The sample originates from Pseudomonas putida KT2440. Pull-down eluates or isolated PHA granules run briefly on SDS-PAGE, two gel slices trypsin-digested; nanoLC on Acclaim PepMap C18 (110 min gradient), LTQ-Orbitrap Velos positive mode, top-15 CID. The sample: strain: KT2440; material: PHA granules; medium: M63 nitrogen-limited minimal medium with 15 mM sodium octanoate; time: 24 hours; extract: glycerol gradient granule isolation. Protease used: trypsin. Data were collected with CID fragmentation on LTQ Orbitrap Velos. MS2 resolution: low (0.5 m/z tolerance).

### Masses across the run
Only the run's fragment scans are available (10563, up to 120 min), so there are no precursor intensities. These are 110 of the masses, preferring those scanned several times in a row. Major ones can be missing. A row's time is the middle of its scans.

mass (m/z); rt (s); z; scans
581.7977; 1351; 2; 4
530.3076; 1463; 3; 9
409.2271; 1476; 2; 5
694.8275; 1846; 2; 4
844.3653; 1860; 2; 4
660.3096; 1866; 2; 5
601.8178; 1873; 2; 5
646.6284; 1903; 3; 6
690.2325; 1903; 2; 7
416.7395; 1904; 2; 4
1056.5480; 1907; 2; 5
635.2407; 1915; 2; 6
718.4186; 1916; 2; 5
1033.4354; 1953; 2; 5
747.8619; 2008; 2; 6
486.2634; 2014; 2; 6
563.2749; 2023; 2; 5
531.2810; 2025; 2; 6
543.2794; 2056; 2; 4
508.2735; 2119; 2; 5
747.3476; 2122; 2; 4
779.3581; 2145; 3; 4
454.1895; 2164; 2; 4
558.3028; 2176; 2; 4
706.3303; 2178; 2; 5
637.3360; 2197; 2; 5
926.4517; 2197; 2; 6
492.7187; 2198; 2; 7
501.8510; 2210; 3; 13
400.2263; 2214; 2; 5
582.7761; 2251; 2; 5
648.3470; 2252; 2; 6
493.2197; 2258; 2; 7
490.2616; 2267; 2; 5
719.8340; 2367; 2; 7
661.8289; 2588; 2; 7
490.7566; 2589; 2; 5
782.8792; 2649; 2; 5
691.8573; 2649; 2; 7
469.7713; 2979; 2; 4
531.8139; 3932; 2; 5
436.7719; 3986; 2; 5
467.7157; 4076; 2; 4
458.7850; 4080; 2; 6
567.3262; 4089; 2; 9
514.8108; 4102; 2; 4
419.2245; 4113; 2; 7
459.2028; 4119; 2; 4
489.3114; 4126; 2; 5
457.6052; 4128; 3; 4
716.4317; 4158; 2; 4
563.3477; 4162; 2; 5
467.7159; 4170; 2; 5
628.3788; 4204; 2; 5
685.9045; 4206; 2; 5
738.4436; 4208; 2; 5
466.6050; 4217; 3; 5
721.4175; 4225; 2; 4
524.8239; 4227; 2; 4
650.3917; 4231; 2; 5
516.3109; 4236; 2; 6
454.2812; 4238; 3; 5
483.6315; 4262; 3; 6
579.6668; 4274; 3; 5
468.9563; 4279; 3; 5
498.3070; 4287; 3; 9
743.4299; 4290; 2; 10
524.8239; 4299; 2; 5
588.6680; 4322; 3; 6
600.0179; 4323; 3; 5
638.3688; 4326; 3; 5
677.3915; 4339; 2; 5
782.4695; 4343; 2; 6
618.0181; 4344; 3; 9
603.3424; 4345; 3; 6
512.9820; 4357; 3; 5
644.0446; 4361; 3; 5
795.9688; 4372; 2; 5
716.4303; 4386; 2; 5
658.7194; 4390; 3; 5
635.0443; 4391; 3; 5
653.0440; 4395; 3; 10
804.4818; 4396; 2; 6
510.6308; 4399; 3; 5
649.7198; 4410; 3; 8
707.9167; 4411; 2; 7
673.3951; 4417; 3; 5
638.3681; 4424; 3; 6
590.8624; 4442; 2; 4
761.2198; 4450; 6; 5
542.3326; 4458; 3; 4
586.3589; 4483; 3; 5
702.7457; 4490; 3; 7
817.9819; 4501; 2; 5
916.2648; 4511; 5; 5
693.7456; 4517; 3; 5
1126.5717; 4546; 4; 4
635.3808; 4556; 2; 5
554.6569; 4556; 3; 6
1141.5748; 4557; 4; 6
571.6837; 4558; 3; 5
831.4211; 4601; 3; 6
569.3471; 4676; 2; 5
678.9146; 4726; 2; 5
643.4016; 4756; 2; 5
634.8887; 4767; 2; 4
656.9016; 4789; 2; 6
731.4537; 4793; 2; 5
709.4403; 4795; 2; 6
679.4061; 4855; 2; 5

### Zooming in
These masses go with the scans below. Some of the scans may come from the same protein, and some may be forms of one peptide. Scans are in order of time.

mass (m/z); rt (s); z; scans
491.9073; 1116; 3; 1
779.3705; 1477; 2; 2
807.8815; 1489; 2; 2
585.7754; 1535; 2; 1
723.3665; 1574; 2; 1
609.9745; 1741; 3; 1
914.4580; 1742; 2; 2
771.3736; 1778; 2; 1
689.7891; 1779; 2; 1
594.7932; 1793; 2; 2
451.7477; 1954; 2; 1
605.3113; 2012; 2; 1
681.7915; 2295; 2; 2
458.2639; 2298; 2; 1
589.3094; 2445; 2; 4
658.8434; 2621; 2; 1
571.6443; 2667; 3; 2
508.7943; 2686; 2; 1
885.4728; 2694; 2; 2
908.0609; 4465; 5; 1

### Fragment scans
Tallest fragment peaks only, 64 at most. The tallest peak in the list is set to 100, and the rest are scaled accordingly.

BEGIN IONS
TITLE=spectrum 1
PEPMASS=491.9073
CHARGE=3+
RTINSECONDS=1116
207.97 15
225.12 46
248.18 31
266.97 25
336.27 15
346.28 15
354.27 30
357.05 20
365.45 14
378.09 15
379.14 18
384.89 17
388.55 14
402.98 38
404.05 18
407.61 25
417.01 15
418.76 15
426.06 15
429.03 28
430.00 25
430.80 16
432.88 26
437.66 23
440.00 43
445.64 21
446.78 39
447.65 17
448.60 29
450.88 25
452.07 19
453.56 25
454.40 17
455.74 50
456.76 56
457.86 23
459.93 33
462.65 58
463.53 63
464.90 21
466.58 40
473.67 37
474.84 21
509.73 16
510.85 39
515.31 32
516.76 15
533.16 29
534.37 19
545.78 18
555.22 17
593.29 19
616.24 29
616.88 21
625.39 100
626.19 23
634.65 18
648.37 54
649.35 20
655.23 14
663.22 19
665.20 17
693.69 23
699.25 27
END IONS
Peptide call: SHEEAGSKDLATTK (almost certain, 98%)
From: Ubiquinol oxidase subunit 2 (cyoA, Q88PN7)
Marked peaks:
mz,ion
625.39,y12++
648.37,y6
225.12,b2
248.18,y2
354.27,b3
649.35,y6 iso1
593.29,b6-H2O

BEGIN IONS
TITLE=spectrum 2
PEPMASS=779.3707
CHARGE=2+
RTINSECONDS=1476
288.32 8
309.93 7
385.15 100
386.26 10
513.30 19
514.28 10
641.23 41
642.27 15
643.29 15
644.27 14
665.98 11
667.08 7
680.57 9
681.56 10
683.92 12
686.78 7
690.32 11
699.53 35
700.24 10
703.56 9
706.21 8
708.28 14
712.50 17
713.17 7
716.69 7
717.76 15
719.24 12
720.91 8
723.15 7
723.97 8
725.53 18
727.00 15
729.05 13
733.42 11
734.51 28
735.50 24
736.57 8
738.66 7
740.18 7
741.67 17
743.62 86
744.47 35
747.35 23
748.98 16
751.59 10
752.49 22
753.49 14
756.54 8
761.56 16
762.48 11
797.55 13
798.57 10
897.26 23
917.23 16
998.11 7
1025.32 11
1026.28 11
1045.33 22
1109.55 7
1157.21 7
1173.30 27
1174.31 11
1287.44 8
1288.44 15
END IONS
Peptide call: AAQDM[Oxidation]QQQQQPLR (almost certain, 99%)
From: Protein HflK (hflK, Q88DD5)
Marked peaks:
mz,ion
385.15,y3
743.62,y12++
641.23,y5
1173.30,b10
897.26,y7
1045.33,b9
513.30,y4 or y8++
917.23,b8
642.27,y5 iso1
708.28,y11++
1174.31,b10 iso1
1025.32,y8
386.26,y3 iso1
1287.44,y10

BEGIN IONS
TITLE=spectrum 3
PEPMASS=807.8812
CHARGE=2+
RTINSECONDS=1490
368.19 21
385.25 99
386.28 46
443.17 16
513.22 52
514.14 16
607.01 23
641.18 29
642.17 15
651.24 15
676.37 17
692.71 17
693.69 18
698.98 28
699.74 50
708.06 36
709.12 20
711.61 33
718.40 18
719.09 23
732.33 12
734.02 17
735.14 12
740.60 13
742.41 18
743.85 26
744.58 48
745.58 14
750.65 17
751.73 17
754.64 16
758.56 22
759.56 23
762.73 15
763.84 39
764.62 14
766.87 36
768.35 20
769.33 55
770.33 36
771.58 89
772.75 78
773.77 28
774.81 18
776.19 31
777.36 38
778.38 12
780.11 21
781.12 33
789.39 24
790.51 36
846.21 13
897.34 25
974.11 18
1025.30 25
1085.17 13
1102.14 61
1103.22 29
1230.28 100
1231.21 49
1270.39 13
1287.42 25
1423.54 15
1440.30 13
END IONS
Compared with scan 2, the neutral mass is about 57.02 Da heavier. Recurring here: scan 2's y5, y7, y8, y10 and y12++. Moved by the same mass: that scan's b8 to 974.11, b9 to 1102.14, b10 to 1230.28.
Peptide call: [Carbamidomethyl]-AAQDM[Oxidation]QQQQQPLR (more likely than not, 75%)
From: Protein HflK (hflK, Q88DD5), if the peptide is right
Marked peaks:
mz,ion
1230.28,b10
385.25,y3 or y6++
1102.14,b9
769.33,y6
513.22,y4
1231.21,b10 iso1
1103.22,b9 iso1
641.18,y5
743.85,y12++
897.34,y7
1025.30,y8
1287.42,y10
368.19,y3-NH3
974.11,b8
443.17,b4
514.14,y4 iso1
1423.54,b12-NH3
642.17,y5 iso1
846.21,b7
1270.39,y10-NH3
1085.17,b9-NH3

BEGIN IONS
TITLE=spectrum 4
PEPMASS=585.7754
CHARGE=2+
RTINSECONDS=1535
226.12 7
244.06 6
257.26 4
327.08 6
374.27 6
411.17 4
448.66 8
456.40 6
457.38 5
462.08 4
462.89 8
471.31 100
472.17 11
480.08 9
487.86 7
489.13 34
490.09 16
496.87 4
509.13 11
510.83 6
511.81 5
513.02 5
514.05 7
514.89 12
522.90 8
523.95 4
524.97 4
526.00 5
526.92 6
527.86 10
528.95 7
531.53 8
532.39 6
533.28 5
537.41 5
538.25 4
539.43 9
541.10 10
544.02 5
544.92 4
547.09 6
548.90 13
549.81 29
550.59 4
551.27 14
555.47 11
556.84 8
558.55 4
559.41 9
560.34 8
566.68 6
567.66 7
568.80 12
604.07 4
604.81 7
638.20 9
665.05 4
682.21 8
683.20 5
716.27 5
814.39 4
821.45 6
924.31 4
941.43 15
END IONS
Peptide call: NDPQNLDAQR (almost certain, 99%)
From: Conserved hypothetical TPR repeat protein (PP_0725, Q88PX3)
Marked peaks:
mz,ion
471.31,y8++
489.13,y4
941.43,y8
551.27,b5-H2O
541.10,a5
682.21,b6
374.27,y3
327.08,b3
716.27,y6

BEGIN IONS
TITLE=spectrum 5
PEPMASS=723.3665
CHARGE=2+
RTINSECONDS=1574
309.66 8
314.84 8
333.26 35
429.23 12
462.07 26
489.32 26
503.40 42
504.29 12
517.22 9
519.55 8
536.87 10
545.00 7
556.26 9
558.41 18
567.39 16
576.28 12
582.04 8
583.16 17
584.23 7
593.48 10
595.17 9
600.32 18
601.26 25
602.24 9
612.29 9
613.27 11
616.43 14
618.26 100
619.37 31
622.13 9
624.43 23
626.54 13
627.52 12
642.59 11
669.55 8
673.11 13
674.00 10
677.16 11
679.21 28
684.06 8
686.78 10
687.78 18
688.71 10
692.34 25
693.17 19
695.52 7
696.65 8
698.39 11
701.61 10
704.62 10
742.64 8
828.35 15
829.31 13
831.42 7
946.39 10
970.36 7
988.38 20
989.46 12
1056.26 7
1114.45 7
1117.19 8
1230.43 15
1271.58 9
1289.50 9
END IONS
Peptide call: VVLEGNTDERGTR (almost certain, 99%)
From: Peptidoglycan-associated lipoprotein (pal, P0A138)
Marked peaks:
mz,ion
618.26,y5
503.40,y9++
333.26,y3
619.37,y5 iso1
489.32,y4
601.26,y5-NH3
624.43,y11++
988.38,y9-NH3
600.32,y5-H2O
828.35,b8
989.46,y9-NH3 iso1
612.29,b6
602.24,y5-NH3 iso1
1271.58,b12
695.52,b7-H2O

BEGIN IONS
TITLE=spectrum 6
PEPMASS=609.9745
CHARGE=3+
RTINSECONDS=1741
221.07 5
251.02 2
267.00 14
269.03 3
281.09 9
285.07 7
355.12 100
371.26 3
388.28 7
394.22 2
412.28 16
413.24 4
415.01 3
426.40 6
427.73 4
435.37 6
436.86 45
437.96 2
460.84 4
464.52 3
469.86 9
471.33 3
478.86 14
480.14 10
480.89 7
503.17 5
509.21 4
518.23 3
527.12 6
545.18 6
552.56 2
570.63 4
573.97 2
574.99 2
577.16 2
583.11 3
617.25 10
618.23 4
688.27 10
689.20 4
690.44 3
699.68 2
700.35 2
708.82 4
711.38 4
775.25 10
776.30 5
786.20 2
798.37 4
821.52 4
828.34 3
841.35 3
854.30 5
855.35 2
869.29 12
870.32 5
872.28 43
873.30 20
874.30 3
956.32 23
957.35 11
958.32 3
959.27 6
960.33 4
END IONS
Peptide call: KPSVPTTSASPSANDAAAR (almost certain, 99%)
From: Protein HflK (hflK, Q88DD5)
Marked peaks:
mz,ion
436.86,y9++
872.28,y9
956.32,b10
873.30,y9 iso1
412.28,b4
478.86,b10++
869.29,b9
957.35,b10 iso1
775.25,y8
480.14,y10++
617.25,y6
688.27,y7
469.86,b10-H2O++
285.07,a3
959.27,y10
776.30,y8 iso1
870.32,b9 iso1
503.17,y5
960.33,y10 iso1
618.23,y6 iso1
413.24,b4 iso1
711.38,b7
708.82,y15++
509.21,b5
798.37,b8
689.20,y7 iso1

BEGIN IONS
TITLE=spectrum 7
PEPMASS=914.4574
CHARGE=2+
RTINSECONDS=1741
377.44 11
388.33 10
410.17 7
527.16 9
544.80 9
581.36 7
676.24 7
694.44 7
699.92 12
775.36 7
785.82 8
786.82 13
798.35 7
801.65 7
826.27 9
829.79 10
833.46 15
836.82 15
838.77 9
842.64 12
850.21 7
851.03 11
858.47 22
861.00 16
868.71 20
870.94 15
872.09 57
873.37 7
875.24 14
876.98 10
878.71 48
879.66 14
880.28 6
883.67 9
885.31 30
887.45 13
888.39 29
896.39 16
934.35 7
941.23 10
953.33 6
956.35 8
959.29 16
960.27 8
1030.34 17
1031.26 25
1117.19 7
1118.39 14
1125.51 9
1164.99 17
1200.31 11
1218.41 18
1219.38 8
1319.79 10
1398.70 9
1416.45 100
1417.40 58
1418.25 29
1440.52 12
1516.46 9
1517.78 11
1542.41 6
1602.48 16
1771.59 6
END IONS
The same neutral mass as scan 6, at another charge and at about the same time. Shared peaks include that scan's b8, b10, y8, y9 and y10.
Peptide call: KPSVPTTSASPSANDAAAR (almost certain, 99%)
From: Protein HflK (hflK, Q88DD5)
Marked peaks:
mz,ion
1416.45,y15
1417.40,y15 iso1
872.09,y9
1218.41,y13
1030.34,y11
1602.48,y17
959.29,y10
1440.52,b15
1200.31,y13-H2O
941.23,y10-H2O
527.16,b11++
956.35,b10
960.27,y10 iso1
1219.38,y13 iso1
850.21,y18++
801.65,y17++
798.35,b8
775.36,y8

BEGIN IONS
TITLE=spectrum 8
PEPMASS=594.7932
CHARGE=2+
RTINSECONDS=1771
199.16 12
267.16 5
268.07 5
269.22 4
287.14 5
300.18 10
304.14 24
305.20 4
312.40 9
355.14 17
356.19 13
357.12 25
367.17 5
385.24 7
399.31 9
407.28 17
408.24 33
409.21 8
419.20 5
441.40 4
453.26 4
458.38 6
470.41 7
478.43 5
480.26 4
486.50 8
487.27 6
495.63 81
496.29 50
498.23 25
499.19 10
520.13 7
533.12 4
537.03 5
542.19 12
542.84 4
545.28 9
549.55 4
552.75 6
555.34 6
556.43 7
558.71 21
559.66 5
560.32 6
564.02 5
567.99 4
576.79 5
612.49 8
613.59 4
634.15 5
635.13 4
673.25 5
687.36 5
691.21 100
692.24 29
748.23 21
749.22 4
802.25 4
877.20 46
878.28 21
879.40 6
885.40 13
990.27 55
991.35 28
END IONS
Peptide call: VVLE[Carbamidomethyl]GNTDER (more likely than not, 75%)
From: Peptidoglycan-associated lipoprotein (pal, P0A138), if the peptide is right
Marked peaks:
mz,ion
691.21,y6
495.63,y8++
990.27,y8
877.20,y7
692.24,y6 iso1
991.35,y8 iso1
498.23,b4
304.14,y2
878.28,y7 iso1
885.40,b8
199.16,b2
499.19,b4 iso1
312.40,b3
545.28,y9++
520.13,y4
555.34,b5
634.15,y5
419.20,y3
673.25,y6-H2O
287.14,y2-NH3
480.26,b4-H2O

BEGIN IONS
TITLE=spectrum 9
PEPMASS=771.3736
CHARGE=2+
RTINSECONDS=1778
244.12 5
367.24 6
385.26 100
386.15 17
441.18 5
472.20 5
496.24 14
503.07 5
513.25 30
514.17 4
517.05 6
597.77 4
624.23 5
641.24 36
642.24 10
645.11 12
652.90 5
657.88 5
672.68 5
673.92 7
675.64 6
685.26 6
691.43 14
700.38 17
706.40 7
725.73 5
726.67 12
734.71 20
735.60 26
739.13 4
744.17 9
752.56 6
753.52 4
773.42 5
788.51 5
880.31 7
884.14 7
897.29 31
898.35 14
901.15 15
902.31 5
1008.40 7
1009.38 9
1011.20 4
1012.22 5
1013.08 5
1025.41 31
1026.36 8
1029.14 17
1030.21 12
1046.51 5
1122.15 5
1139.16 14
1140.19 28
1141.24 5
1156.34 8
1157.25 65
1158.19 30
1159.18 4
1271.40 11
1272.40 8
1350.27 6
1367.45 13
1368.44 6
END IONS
Against scan 2, this peptide measures about 15.99 Da lighter. The peaks in common include scan 2's y5, y7 and y8. Shifted by that mass, divided by the ion's charge: scan 2's b8 to 901.15, b9 to 1029.14, b10 to 1157.25, y10 to 1271.40, y11++ to 700.38.
Peptide call: AAQDMQQQQQPLR (almost certain, 99%)
From: Protein HflK (hflK, Q88DD5)
Marked peaks:
mz,ion
385.26,y3 or y6++
1157.25,b10
641.24,y5
1025.41,y8
897.29,y7
513.25,y4
1158.19,b10 iso1
1140.19,b10-NH3
735.60,y12++
700.38,y11++
1029.14,b9
901.15,b8
691.43,y11-H2O++
496.24,y4-NH3
898.35,y7 iso1
1367.45,b12
1030.21,b9 iso1
645.11,b6
726.67,y12-H2O++
1271.40,y10
642.24,y5 iso1
1272.40,y10 iso1
1026.36,y8 iso1
1156.34,y9
880.31,y7-NH3
1008.40,y8-NH3
884.14,b8-NH3
1368.44,b12 iso1
517.05,b5
1141.24,b10-NH3 iso1
902.31,b8 iso1
1012.22,b9-NH3
624.23,y5-NH3
514.17,y4 iso1
1011.20,b9-H2O

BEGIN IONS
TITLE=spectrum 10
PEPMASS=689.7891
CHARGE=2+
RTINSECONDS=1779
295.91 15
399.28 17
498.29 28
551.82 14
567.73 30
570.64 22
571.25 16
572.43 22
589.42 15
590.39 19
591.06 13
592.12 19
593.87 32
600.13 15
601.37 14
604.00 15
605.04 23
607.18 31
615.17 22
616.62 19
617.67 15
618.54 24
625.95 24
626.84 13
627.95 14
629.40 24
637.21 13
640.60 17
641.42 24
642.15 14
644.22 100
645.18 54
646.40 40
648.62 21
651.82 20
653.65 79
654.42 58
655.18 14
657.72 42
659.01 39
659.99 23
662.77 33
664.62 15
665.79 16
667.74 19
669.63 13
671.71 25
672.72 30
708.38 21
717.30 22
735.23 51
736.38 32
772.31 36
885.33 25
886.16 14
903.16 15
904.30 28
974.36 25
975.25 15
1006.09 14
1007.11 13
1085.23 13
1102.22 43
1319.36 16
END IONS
Peptide call: GVESSM[Oxidation]QPAAGAEE (highly likely, 90%)
From: Ubiquinol oxidase subunit 2 (cyoA, Q88PN7)
Marked peaks:
mz,ion
644.22,y7
645.18,y7 iso1
735.23,b7
772.31,y8
607.18,b6
885.33,b9-H2O
974.36,b10
717.30,b7-H2O
975.25,b10 iso1
886.16,b9-H2O iso1

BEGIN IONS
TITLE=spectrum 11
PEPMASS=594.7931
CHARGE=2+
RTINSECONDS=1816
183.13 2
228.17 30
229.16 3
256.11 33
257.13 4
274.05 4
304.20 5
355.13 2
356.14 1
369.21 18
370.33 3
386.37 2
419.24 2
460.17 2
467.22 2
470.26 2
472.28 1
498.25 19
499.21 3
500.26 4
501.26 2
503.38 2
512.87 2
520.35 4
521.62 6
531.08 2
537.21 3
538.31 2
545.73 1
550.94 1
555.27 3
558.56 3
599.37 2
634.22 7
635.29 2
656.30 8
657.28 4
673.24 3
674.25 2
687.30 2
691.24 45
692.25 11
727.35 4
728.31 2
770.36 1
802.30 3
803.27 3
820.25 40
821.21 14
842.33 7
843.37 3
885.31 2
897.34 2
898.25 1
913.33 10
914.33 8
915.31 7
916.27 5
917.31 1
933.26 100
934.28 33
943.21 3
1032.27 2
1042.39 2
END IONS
Peptide call: [Carbamidomethyl]-VVLEGNTDER (more likely than not, 65%)
From: Peptidoglycan-associated lipoprotein (pal, P0A138), if the peptide is right
Marked peaks:
mz,ion
933.26,y8
691.24,y6
820.25,y7
934.28,y8 iso1
256.11,b2
228.17,a2
498.25,b4
369.21,b3
821.21,y7 iso1
692.25,y6 iso1
634.22,y5
304.20,y2
537.21,b5-H2O
499.21,b4 iso1
802.30,y7-H2O
370.33,b3 iso1
555.27,b5
673.24,y6-H2O
635.29,y5 iso1
419.24,y3
885.31,b8
770.36,b7

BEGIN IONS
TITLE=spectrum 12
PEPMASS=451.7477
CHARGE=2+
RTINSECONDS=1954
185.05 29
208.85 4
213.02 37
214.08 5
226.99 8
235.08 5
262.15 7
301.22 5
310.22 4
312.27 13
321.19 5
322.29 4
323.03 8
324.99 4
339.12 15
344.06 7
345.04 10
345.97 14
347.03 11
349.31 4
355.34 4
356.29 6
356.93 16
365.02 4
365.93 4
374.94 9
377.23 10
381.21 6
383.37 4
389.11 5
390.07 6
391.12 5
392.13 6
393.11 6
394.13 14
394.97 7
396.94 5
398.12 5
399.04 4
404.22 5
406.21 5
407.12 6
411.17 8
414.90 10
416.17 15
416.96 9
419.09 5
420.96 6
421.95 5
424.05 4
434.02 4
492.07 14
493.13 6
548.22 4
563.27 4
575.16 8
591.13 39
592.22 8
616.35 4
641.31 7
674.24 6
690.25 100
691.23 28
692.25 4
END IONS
Peptide call: LVVVDDSR (almost certain, 99%)
From: Hydrolase, alpha/beta fold family (PP_4540, Q88EC6)
Marked peaks:
mz,ion
690.25,y6
591.13,y5
213.02,b2
185.05,a2
691.23,y6 iso1
492.07,y4
312.27,b3
377.23,y3
411.17,b4
592.22,y5 iso1
262.15,y2
641.31,b6
493.13,y4 iso1

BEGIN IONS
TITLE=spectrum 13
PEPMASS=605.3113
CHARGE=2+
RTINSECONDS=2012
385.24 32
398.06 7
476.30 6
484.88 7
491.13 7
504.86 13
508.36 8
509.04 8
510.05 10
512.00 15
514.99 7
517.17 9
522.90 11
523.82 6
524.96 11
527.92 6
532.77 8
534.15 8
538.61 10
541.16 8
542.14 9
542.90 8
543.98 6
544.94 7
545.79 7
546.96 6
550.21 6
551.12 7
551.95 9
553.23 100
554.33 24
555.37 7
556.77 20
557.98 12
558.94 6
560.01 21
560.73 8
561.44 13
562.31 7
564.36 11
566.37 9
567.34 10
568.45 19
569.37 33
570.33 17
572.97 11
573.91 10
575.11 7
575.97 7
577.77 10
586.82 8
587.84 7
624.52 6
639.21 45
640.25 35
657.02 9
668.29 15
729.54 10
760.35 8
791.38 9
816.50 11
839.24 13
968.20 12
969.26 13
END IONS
Peptide call: QIEGNDPAPLR (almost certain, 99%)
From: DUF2066 domain-containing protein (PP_1666, Q88MA8)
Marked peaks:
mz,ion
553.23,y5
639.21,b6-H2O
385.24,y3
554.33,y5 iso1
668.29,y6
839.24,y8
968.20,y9
542.14,b5
657.02,b6
541.16,y10++
484.88,y9++

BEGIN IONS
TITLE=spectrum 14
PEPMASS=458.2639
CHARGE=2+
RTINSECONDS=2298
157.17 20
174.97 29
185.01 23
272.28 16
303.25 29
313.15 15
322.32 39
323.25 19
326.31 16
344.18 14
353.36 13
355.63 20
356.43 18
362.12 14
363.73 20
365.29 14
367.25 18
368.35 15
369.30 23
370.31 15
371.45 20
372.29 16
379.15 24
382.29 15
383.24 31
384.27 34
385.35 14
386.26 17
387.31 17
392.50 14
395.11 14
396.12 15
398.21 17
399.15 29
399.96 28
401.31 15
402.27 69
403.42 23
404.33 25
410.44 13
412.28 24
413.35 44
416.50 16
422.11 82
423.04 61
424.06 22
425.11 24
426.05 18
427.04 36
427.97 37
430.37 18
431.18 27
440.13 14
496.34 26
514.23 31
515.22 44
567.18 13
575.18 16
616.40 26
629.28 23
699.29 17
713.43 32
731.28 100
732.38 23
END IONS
Peptide call: ALDTLVQR (almost certain, 99%)
From: DUF2066 domain-containing protein (PP_1666, Q88MA8)
Marked peaks:
mz,ion
731.28,y6
402.27,y3
515.22,y4
384.27,y3-H2O
514.23,b5
174.97,y1
303.25,y2
616.40,y5
732.38,y6 iso1
403.42,y3 iso1
185.01,b2

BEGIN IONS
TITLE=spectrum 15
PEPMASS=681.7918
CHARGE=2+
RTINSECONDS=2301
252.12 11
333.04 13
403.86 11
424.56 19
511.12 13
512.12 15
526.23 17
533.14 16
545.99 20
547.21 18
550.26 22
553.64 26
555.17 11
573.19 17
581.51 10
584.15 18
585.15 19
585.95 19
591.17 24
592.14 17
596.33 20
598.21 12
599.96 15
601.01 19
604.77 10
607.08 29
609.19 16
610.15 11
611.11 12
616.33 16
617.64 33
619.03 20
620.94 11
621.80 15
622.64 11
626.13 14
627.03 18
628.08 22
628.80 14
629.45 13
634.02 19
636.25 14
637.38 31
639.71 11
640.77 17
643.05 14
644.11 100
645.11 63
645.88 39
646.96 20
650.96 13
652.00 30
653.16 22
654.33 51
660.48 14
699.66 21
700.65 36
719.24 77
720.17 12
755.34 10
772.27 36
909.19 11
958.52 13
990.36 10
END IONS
Against scan 10, the neutral mass is about 15.99 Da lighter. Shared peaks include scan 10's y7 and y8. Shifted by that mass: scan 10's b6 to 591.17, b7 to 719.24, b10 to 958.52.
Peptide call: GVESSMQPAAGAEE (highly likely, 90%)
From: Ubiquinol oxidase subunit 2 (cyoA, Q88PN7)
Marked peaks:
mz,ion
644.11,y7
719.24,b7
772.27,y8
591.17,b6
573.19,b6-H2O
958.52,b10
720.17,b7 iso1
990.36,y10

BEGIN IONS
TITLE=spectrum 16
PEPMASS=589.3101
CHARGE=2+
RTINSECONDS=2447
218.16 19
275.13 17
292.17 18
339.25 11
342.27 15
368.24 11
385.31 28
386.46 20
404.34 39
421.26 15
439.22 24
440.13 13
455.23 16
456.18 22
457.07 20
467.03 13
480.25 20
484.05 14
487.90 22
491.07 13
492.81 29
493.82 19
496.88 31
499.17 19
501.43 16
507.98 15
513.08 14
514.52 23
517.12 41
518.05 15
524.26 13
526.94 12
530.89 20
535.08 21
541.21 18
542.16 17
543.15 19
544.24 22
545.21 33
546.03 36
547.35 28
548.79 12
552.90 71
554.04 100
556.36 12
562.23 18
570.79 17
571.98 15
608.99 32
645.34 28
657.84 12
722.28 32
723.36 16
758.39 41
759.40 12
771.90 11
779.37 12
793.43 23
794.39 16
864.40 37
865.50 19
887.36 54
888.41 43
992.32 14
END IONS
Peptide call: not identified

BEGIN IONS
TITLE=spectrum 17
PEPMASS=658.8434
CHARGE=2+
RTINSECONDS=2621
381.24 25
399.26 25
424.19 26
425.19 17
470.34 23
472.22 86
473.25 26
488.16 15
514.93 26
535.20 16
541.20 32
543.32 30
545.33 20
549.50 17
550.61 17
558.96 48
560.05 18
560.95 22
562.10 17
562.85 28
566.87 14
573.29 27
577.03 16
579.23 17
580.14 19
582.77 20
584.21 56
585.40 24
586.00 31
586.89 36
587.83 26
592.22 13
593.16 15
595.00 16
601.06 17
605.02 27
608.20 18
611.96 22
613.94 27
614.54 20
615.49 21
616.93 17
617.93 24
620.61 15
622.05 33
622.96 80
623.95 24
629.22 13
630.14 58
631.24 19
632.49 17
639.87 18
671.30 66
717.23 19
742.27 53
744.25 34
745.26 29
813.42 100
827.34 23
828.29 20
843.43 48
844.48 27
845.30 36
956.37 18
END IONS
Peptide call: SLC[Carbamidomethyl]IVNSAPEVK (almost certain, 99%)
From: Hydrolase, alpha/beta fold family (PP_4540, Q88EC6)
Marked peaks:
mz,ion
472.22,y4
630.14,y6
843.43,y8
558.96,y10++
845.30,b8
744.25,y7
543.32,y5
573.29,b5
844.48,y8 iso1
473.25,y4 iso1
827.34,b8-H2O
615.49,y11++
545.33,a5
631.24,y6 iso1
956.37,y9

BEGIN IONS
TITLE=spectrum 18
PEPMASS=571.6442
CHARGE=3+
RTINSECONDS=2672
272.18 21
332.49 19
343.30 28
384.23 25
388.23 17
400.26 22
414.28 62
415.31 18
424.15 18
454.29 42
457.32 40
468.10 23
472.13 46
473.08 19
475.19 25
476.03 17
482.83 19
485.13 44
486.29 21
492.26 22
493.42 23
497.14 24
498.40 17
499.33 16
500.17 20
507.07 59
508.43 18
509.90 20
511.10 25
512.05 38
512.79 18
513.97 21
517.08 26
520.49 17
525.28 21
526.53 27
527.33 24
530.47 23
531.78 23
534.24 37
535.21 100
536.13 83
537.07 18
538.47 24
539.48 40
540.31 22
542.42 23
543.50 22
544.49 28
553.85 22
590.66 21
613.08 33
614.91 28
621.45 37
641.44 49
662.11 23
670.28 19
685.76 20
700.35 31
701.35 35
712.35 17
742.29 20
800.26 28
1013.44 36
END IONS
Peptide call: TGITVTQVNVQSAAAPR (almost certain, 99%)
From: Protein HflK (hflK, Q88DD5)
Marked peaks:
mz,ion
414.28,y4
507.07,y10++ or b10++
641.44,b13-H2O++
472.13,b5
485.13,y5
454.29,b5-H2O
457.32,y9++
621.45,y12++
1013.44,b10
701.35,b7
700.35,y7
343.30,y3
614.91,b12++
800.26,b8
400.26,y8++
272.18,y2 or b3
685.76,b14++
473.08,b5 iso1
415.31,y4 iso1
712.35,b15-H2O++ or y14-H2O++

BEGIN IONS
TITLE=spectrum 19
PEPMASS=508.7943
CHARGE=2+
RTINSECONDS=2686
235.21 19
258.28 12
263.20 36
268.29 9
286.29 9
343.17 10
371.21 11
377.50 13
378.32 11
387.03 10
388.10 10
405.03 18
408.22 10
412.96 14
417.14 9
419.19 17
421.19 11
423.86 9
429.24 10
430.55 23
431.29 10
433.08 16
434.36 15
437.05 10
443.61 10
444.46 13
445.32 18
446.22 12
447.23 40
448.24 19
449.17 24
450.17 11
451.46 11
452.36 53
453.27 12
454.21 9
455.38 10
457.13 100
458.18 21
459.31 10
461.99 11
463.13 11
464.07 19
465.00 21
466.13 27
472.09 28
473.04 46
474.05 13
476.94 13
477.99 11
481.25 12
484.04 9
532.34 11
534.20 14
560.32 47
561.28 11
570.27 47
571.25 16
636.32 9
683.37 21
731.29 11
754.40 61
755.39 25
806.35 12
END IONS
Peptide call: YVALIPNAR (almost certain, 98%)
From: Hydrolase, alpha/beta fold family (PP_4540, Q88EC6)
Marked peaks:
mz,ion
457.13,y4
754.40,y7
560.32,b5
570.27,y5
447.23,b4
263.20,b2
755.39,y7 iso1
458.18,y4 iso1
683.37,y6
571.25,y5 iso1
561.28,b5 iso1
429.24,b4-H2O
343.17,y3-NH3

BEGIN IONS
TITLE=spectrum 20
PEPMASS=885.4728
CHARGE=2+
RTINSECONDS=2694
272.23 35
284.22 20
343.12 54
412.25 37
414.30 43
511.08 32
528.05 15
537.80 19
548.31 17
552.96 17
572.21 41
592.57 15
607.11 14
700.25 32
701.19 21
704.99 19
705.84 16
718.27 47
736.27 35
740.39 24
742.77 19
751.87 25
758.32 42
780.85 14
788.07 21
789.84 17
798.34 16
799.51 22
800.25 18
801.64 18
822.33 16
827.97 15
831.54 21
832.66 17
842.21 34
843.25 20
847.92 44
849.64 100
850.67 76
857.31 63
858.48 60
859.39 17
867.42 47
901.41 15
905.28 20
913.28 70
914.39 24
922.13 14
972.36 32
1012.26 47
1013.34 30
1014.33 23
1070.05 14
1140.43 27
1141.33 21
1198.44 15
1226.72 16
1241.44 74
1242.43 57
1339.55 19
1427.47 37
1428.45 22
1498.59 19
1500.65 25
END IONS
Compared with scan 18, this peptide measures about 57.02 Da heavier. Recurring here: that scan's y3, y4 and y7. Shifted by that mass: scan 18's b7 to 758.32, b8 to 857.31.
Peptide call: [Carbamidomethyl]-TGITVTQVNVQSAAAPR (more likely than not, 65%)
From: Protein HflK (hflK, Q88DD5), if the peptide is right
Marked peaks:
mz,ion
1241.44,y12
913.28,y9
857.31,b8
1242.43,y12 iso1
343.12,y3
1012.26,y10
414.30,y4
758.32,b7
572.21,y6
1427.47,b14
272.23,y2
700.25,y7
511.08,b5-H2O
1013.34,y10 iso1
1140.43,y11
914.39,y9 iso1
740.39,b7-H2O
799.51,y8
1428.45,b14 iso1
1141.33,y11 iso1
1339.55,b13-NH3
1498.59,b15
1198.44,b11

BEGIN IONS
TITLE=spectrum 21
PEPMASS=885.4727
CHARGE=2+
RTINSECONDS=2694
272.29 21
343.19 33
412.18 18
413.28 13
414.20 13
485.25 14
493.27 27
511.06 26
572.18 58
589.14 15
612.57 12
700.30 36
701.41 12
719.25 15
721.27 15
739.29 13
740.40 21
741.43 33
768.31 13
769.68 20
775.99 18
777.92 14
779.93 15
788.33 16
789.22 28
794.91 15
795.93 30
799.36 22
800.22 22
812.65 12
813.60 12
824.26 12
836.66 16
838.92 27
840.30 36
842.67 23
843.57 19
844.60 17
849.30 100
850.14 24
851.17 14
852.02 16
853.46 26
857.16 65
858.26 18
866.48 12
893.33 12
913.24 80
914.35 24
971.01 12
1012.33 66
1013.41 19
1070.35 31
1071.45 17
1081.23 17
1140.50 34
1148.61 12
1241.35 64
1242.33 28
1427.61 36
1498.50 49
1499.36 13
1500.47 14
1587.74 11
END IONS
Relative to scan 18, the neutral mass is about 57.02 Da heavier. Recurring here: scan 18's y3, y4, y5 and y7. Shifted by that mass: scan 18's b8 to 857.16, b10 to 1070.35.
Peptide call: [Carbamidomethyl]-TGITVTQVNVQSAAAPR (about even, 60%)
From: Protein HflK (hflK, Q88DD5), if the peptide is right
Marked peaks:
mz,ion
913.24,y9
1012.33,y10
857.16,b8
1241.35,y12
572.18,y6
1498.50,b15
1427.61,b14
840.30,b8-NH3
700.30,y7
1140.50,y11
343.19,y3
1070.35,b10
1242.33,y12 iso1
511.06,b5-H2O
914.35,y9 iso1
799.36,y8
740.40,b7-H2O
1013.41,y10 iso1
412.18,b4-H2O
858.26,b8 iso1
1071.45,b10 iso1
721.27,y14++
485.25,y5
777.92,y15++
1499.36,b15 iso1
414.20,y4
701.41,y7 iso1

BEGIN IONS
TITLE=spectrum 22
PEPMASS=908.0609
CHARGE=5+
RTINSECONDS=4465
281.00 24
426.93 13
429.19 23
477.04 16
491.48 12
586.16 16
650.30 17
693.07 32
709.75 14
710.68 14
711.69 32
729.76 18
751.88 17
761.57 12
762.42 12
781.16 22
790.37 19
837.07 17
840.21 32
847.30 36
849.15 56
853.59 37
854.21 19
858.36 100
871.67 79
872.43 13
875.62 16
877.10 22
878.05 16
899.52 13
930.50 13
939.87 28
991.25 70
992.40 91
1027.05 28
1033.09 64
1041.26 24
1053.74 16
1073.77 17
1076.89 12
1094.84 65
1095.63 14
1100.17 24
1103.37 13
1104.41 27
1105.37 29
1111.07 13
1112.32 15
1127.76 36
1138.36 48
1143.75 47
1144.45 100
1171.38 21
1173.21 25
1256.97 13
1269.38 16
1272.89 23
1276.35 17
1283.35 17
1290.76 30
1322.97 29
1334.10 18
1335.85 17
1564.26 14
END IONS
Peptide call: no confident match

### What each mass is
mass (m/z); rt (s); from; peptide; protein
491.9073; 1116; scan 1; SHEEAGSKDLATTK; cyoA
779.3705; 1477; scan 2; AAQDM[Oxidation]QQQQQPLR; hflK
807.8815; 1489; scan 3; [Carbamidomethyl]-AAQDM[Oxidation]QQQQQPLR (uncertain); hflK, if the peptide is right
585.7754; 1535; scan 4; NDPQNLDAQR; Conserved hypothetical TPR repeat protein (Q88PX3)
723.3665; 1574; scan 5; VVLEGNTDERGTR; pal
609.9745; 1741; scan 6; KPSVPTTSASPSANDAAAR; hflK
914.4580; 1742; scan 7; KPSVPTTSASPSANDAAAR; hflK
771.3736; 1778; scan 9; AAQDMQQQQQPLR; hflK
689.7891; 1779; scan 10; GVESSM[Oxidation]QPAAGAEE; cyoA
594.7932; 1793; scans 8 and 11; VVLE[Carbamidomethyl]GNTDER (uncertain); pal, if the peptide is right
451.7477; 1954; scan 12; LVVVDDSR; Hydrolase, alpha/beta fold family (Q88EC6)
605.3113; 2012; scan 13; QIEGNDPAPLR; DUF2066 domain-containing protein (Q88MA8)
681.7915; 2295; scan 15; GVESSMQPAAGAEE; cyoA
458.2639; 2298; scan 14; ALDTLVQR; DUF2066 domain-containing protein (Q88MA8)
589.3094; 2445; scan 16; unlabelled; -
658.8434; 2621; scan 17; SLC[Carbamidomethyl]IVNSAPEVK; Hydrolase, alpha/beta fold family (Q88EC6)
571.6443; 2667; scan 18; TGITVTQVNVQSAAAPR; hflK
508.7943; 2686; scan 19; YVALIPNAR; Hydrolase, alpha/beta fold family (Q88EC6)
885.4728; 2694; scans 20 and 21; [Carbamidomethyl]-TGITVTQVNVQSAAAPR (uncertain); hflK, if the peptide is right
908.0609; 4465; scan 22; unlabelled; -

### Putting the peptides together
- Scans 1, 10 and 15: 2 peptides of Ubiquinol oxidase subunit 2 (cyoA, Q88PN7). These scans cover residues 286-313 of its 313 residues.
- Scans 2, 6, 7, 9 and 18: 3 peptides of Protein HflK (hflK, Q88DD5). These scans cover residues 232-248 and 369-400 of its 405 residues. Scans 3, 20 and 21 may belong here too.
- Scans 12, 17 and 19: 3 peptides of Hydrolase, alpha/beta fold family (PP_4540, Q88EC6). These scans cover residues 112-123 and 222-238 of its 270 residues.
- Scans 13 and 14: 2 peptides of DUF2066 domain-containing protein (PP_1666, Q88MA8). These scans cover residues 49-56 and 174-184 of its 355 residues.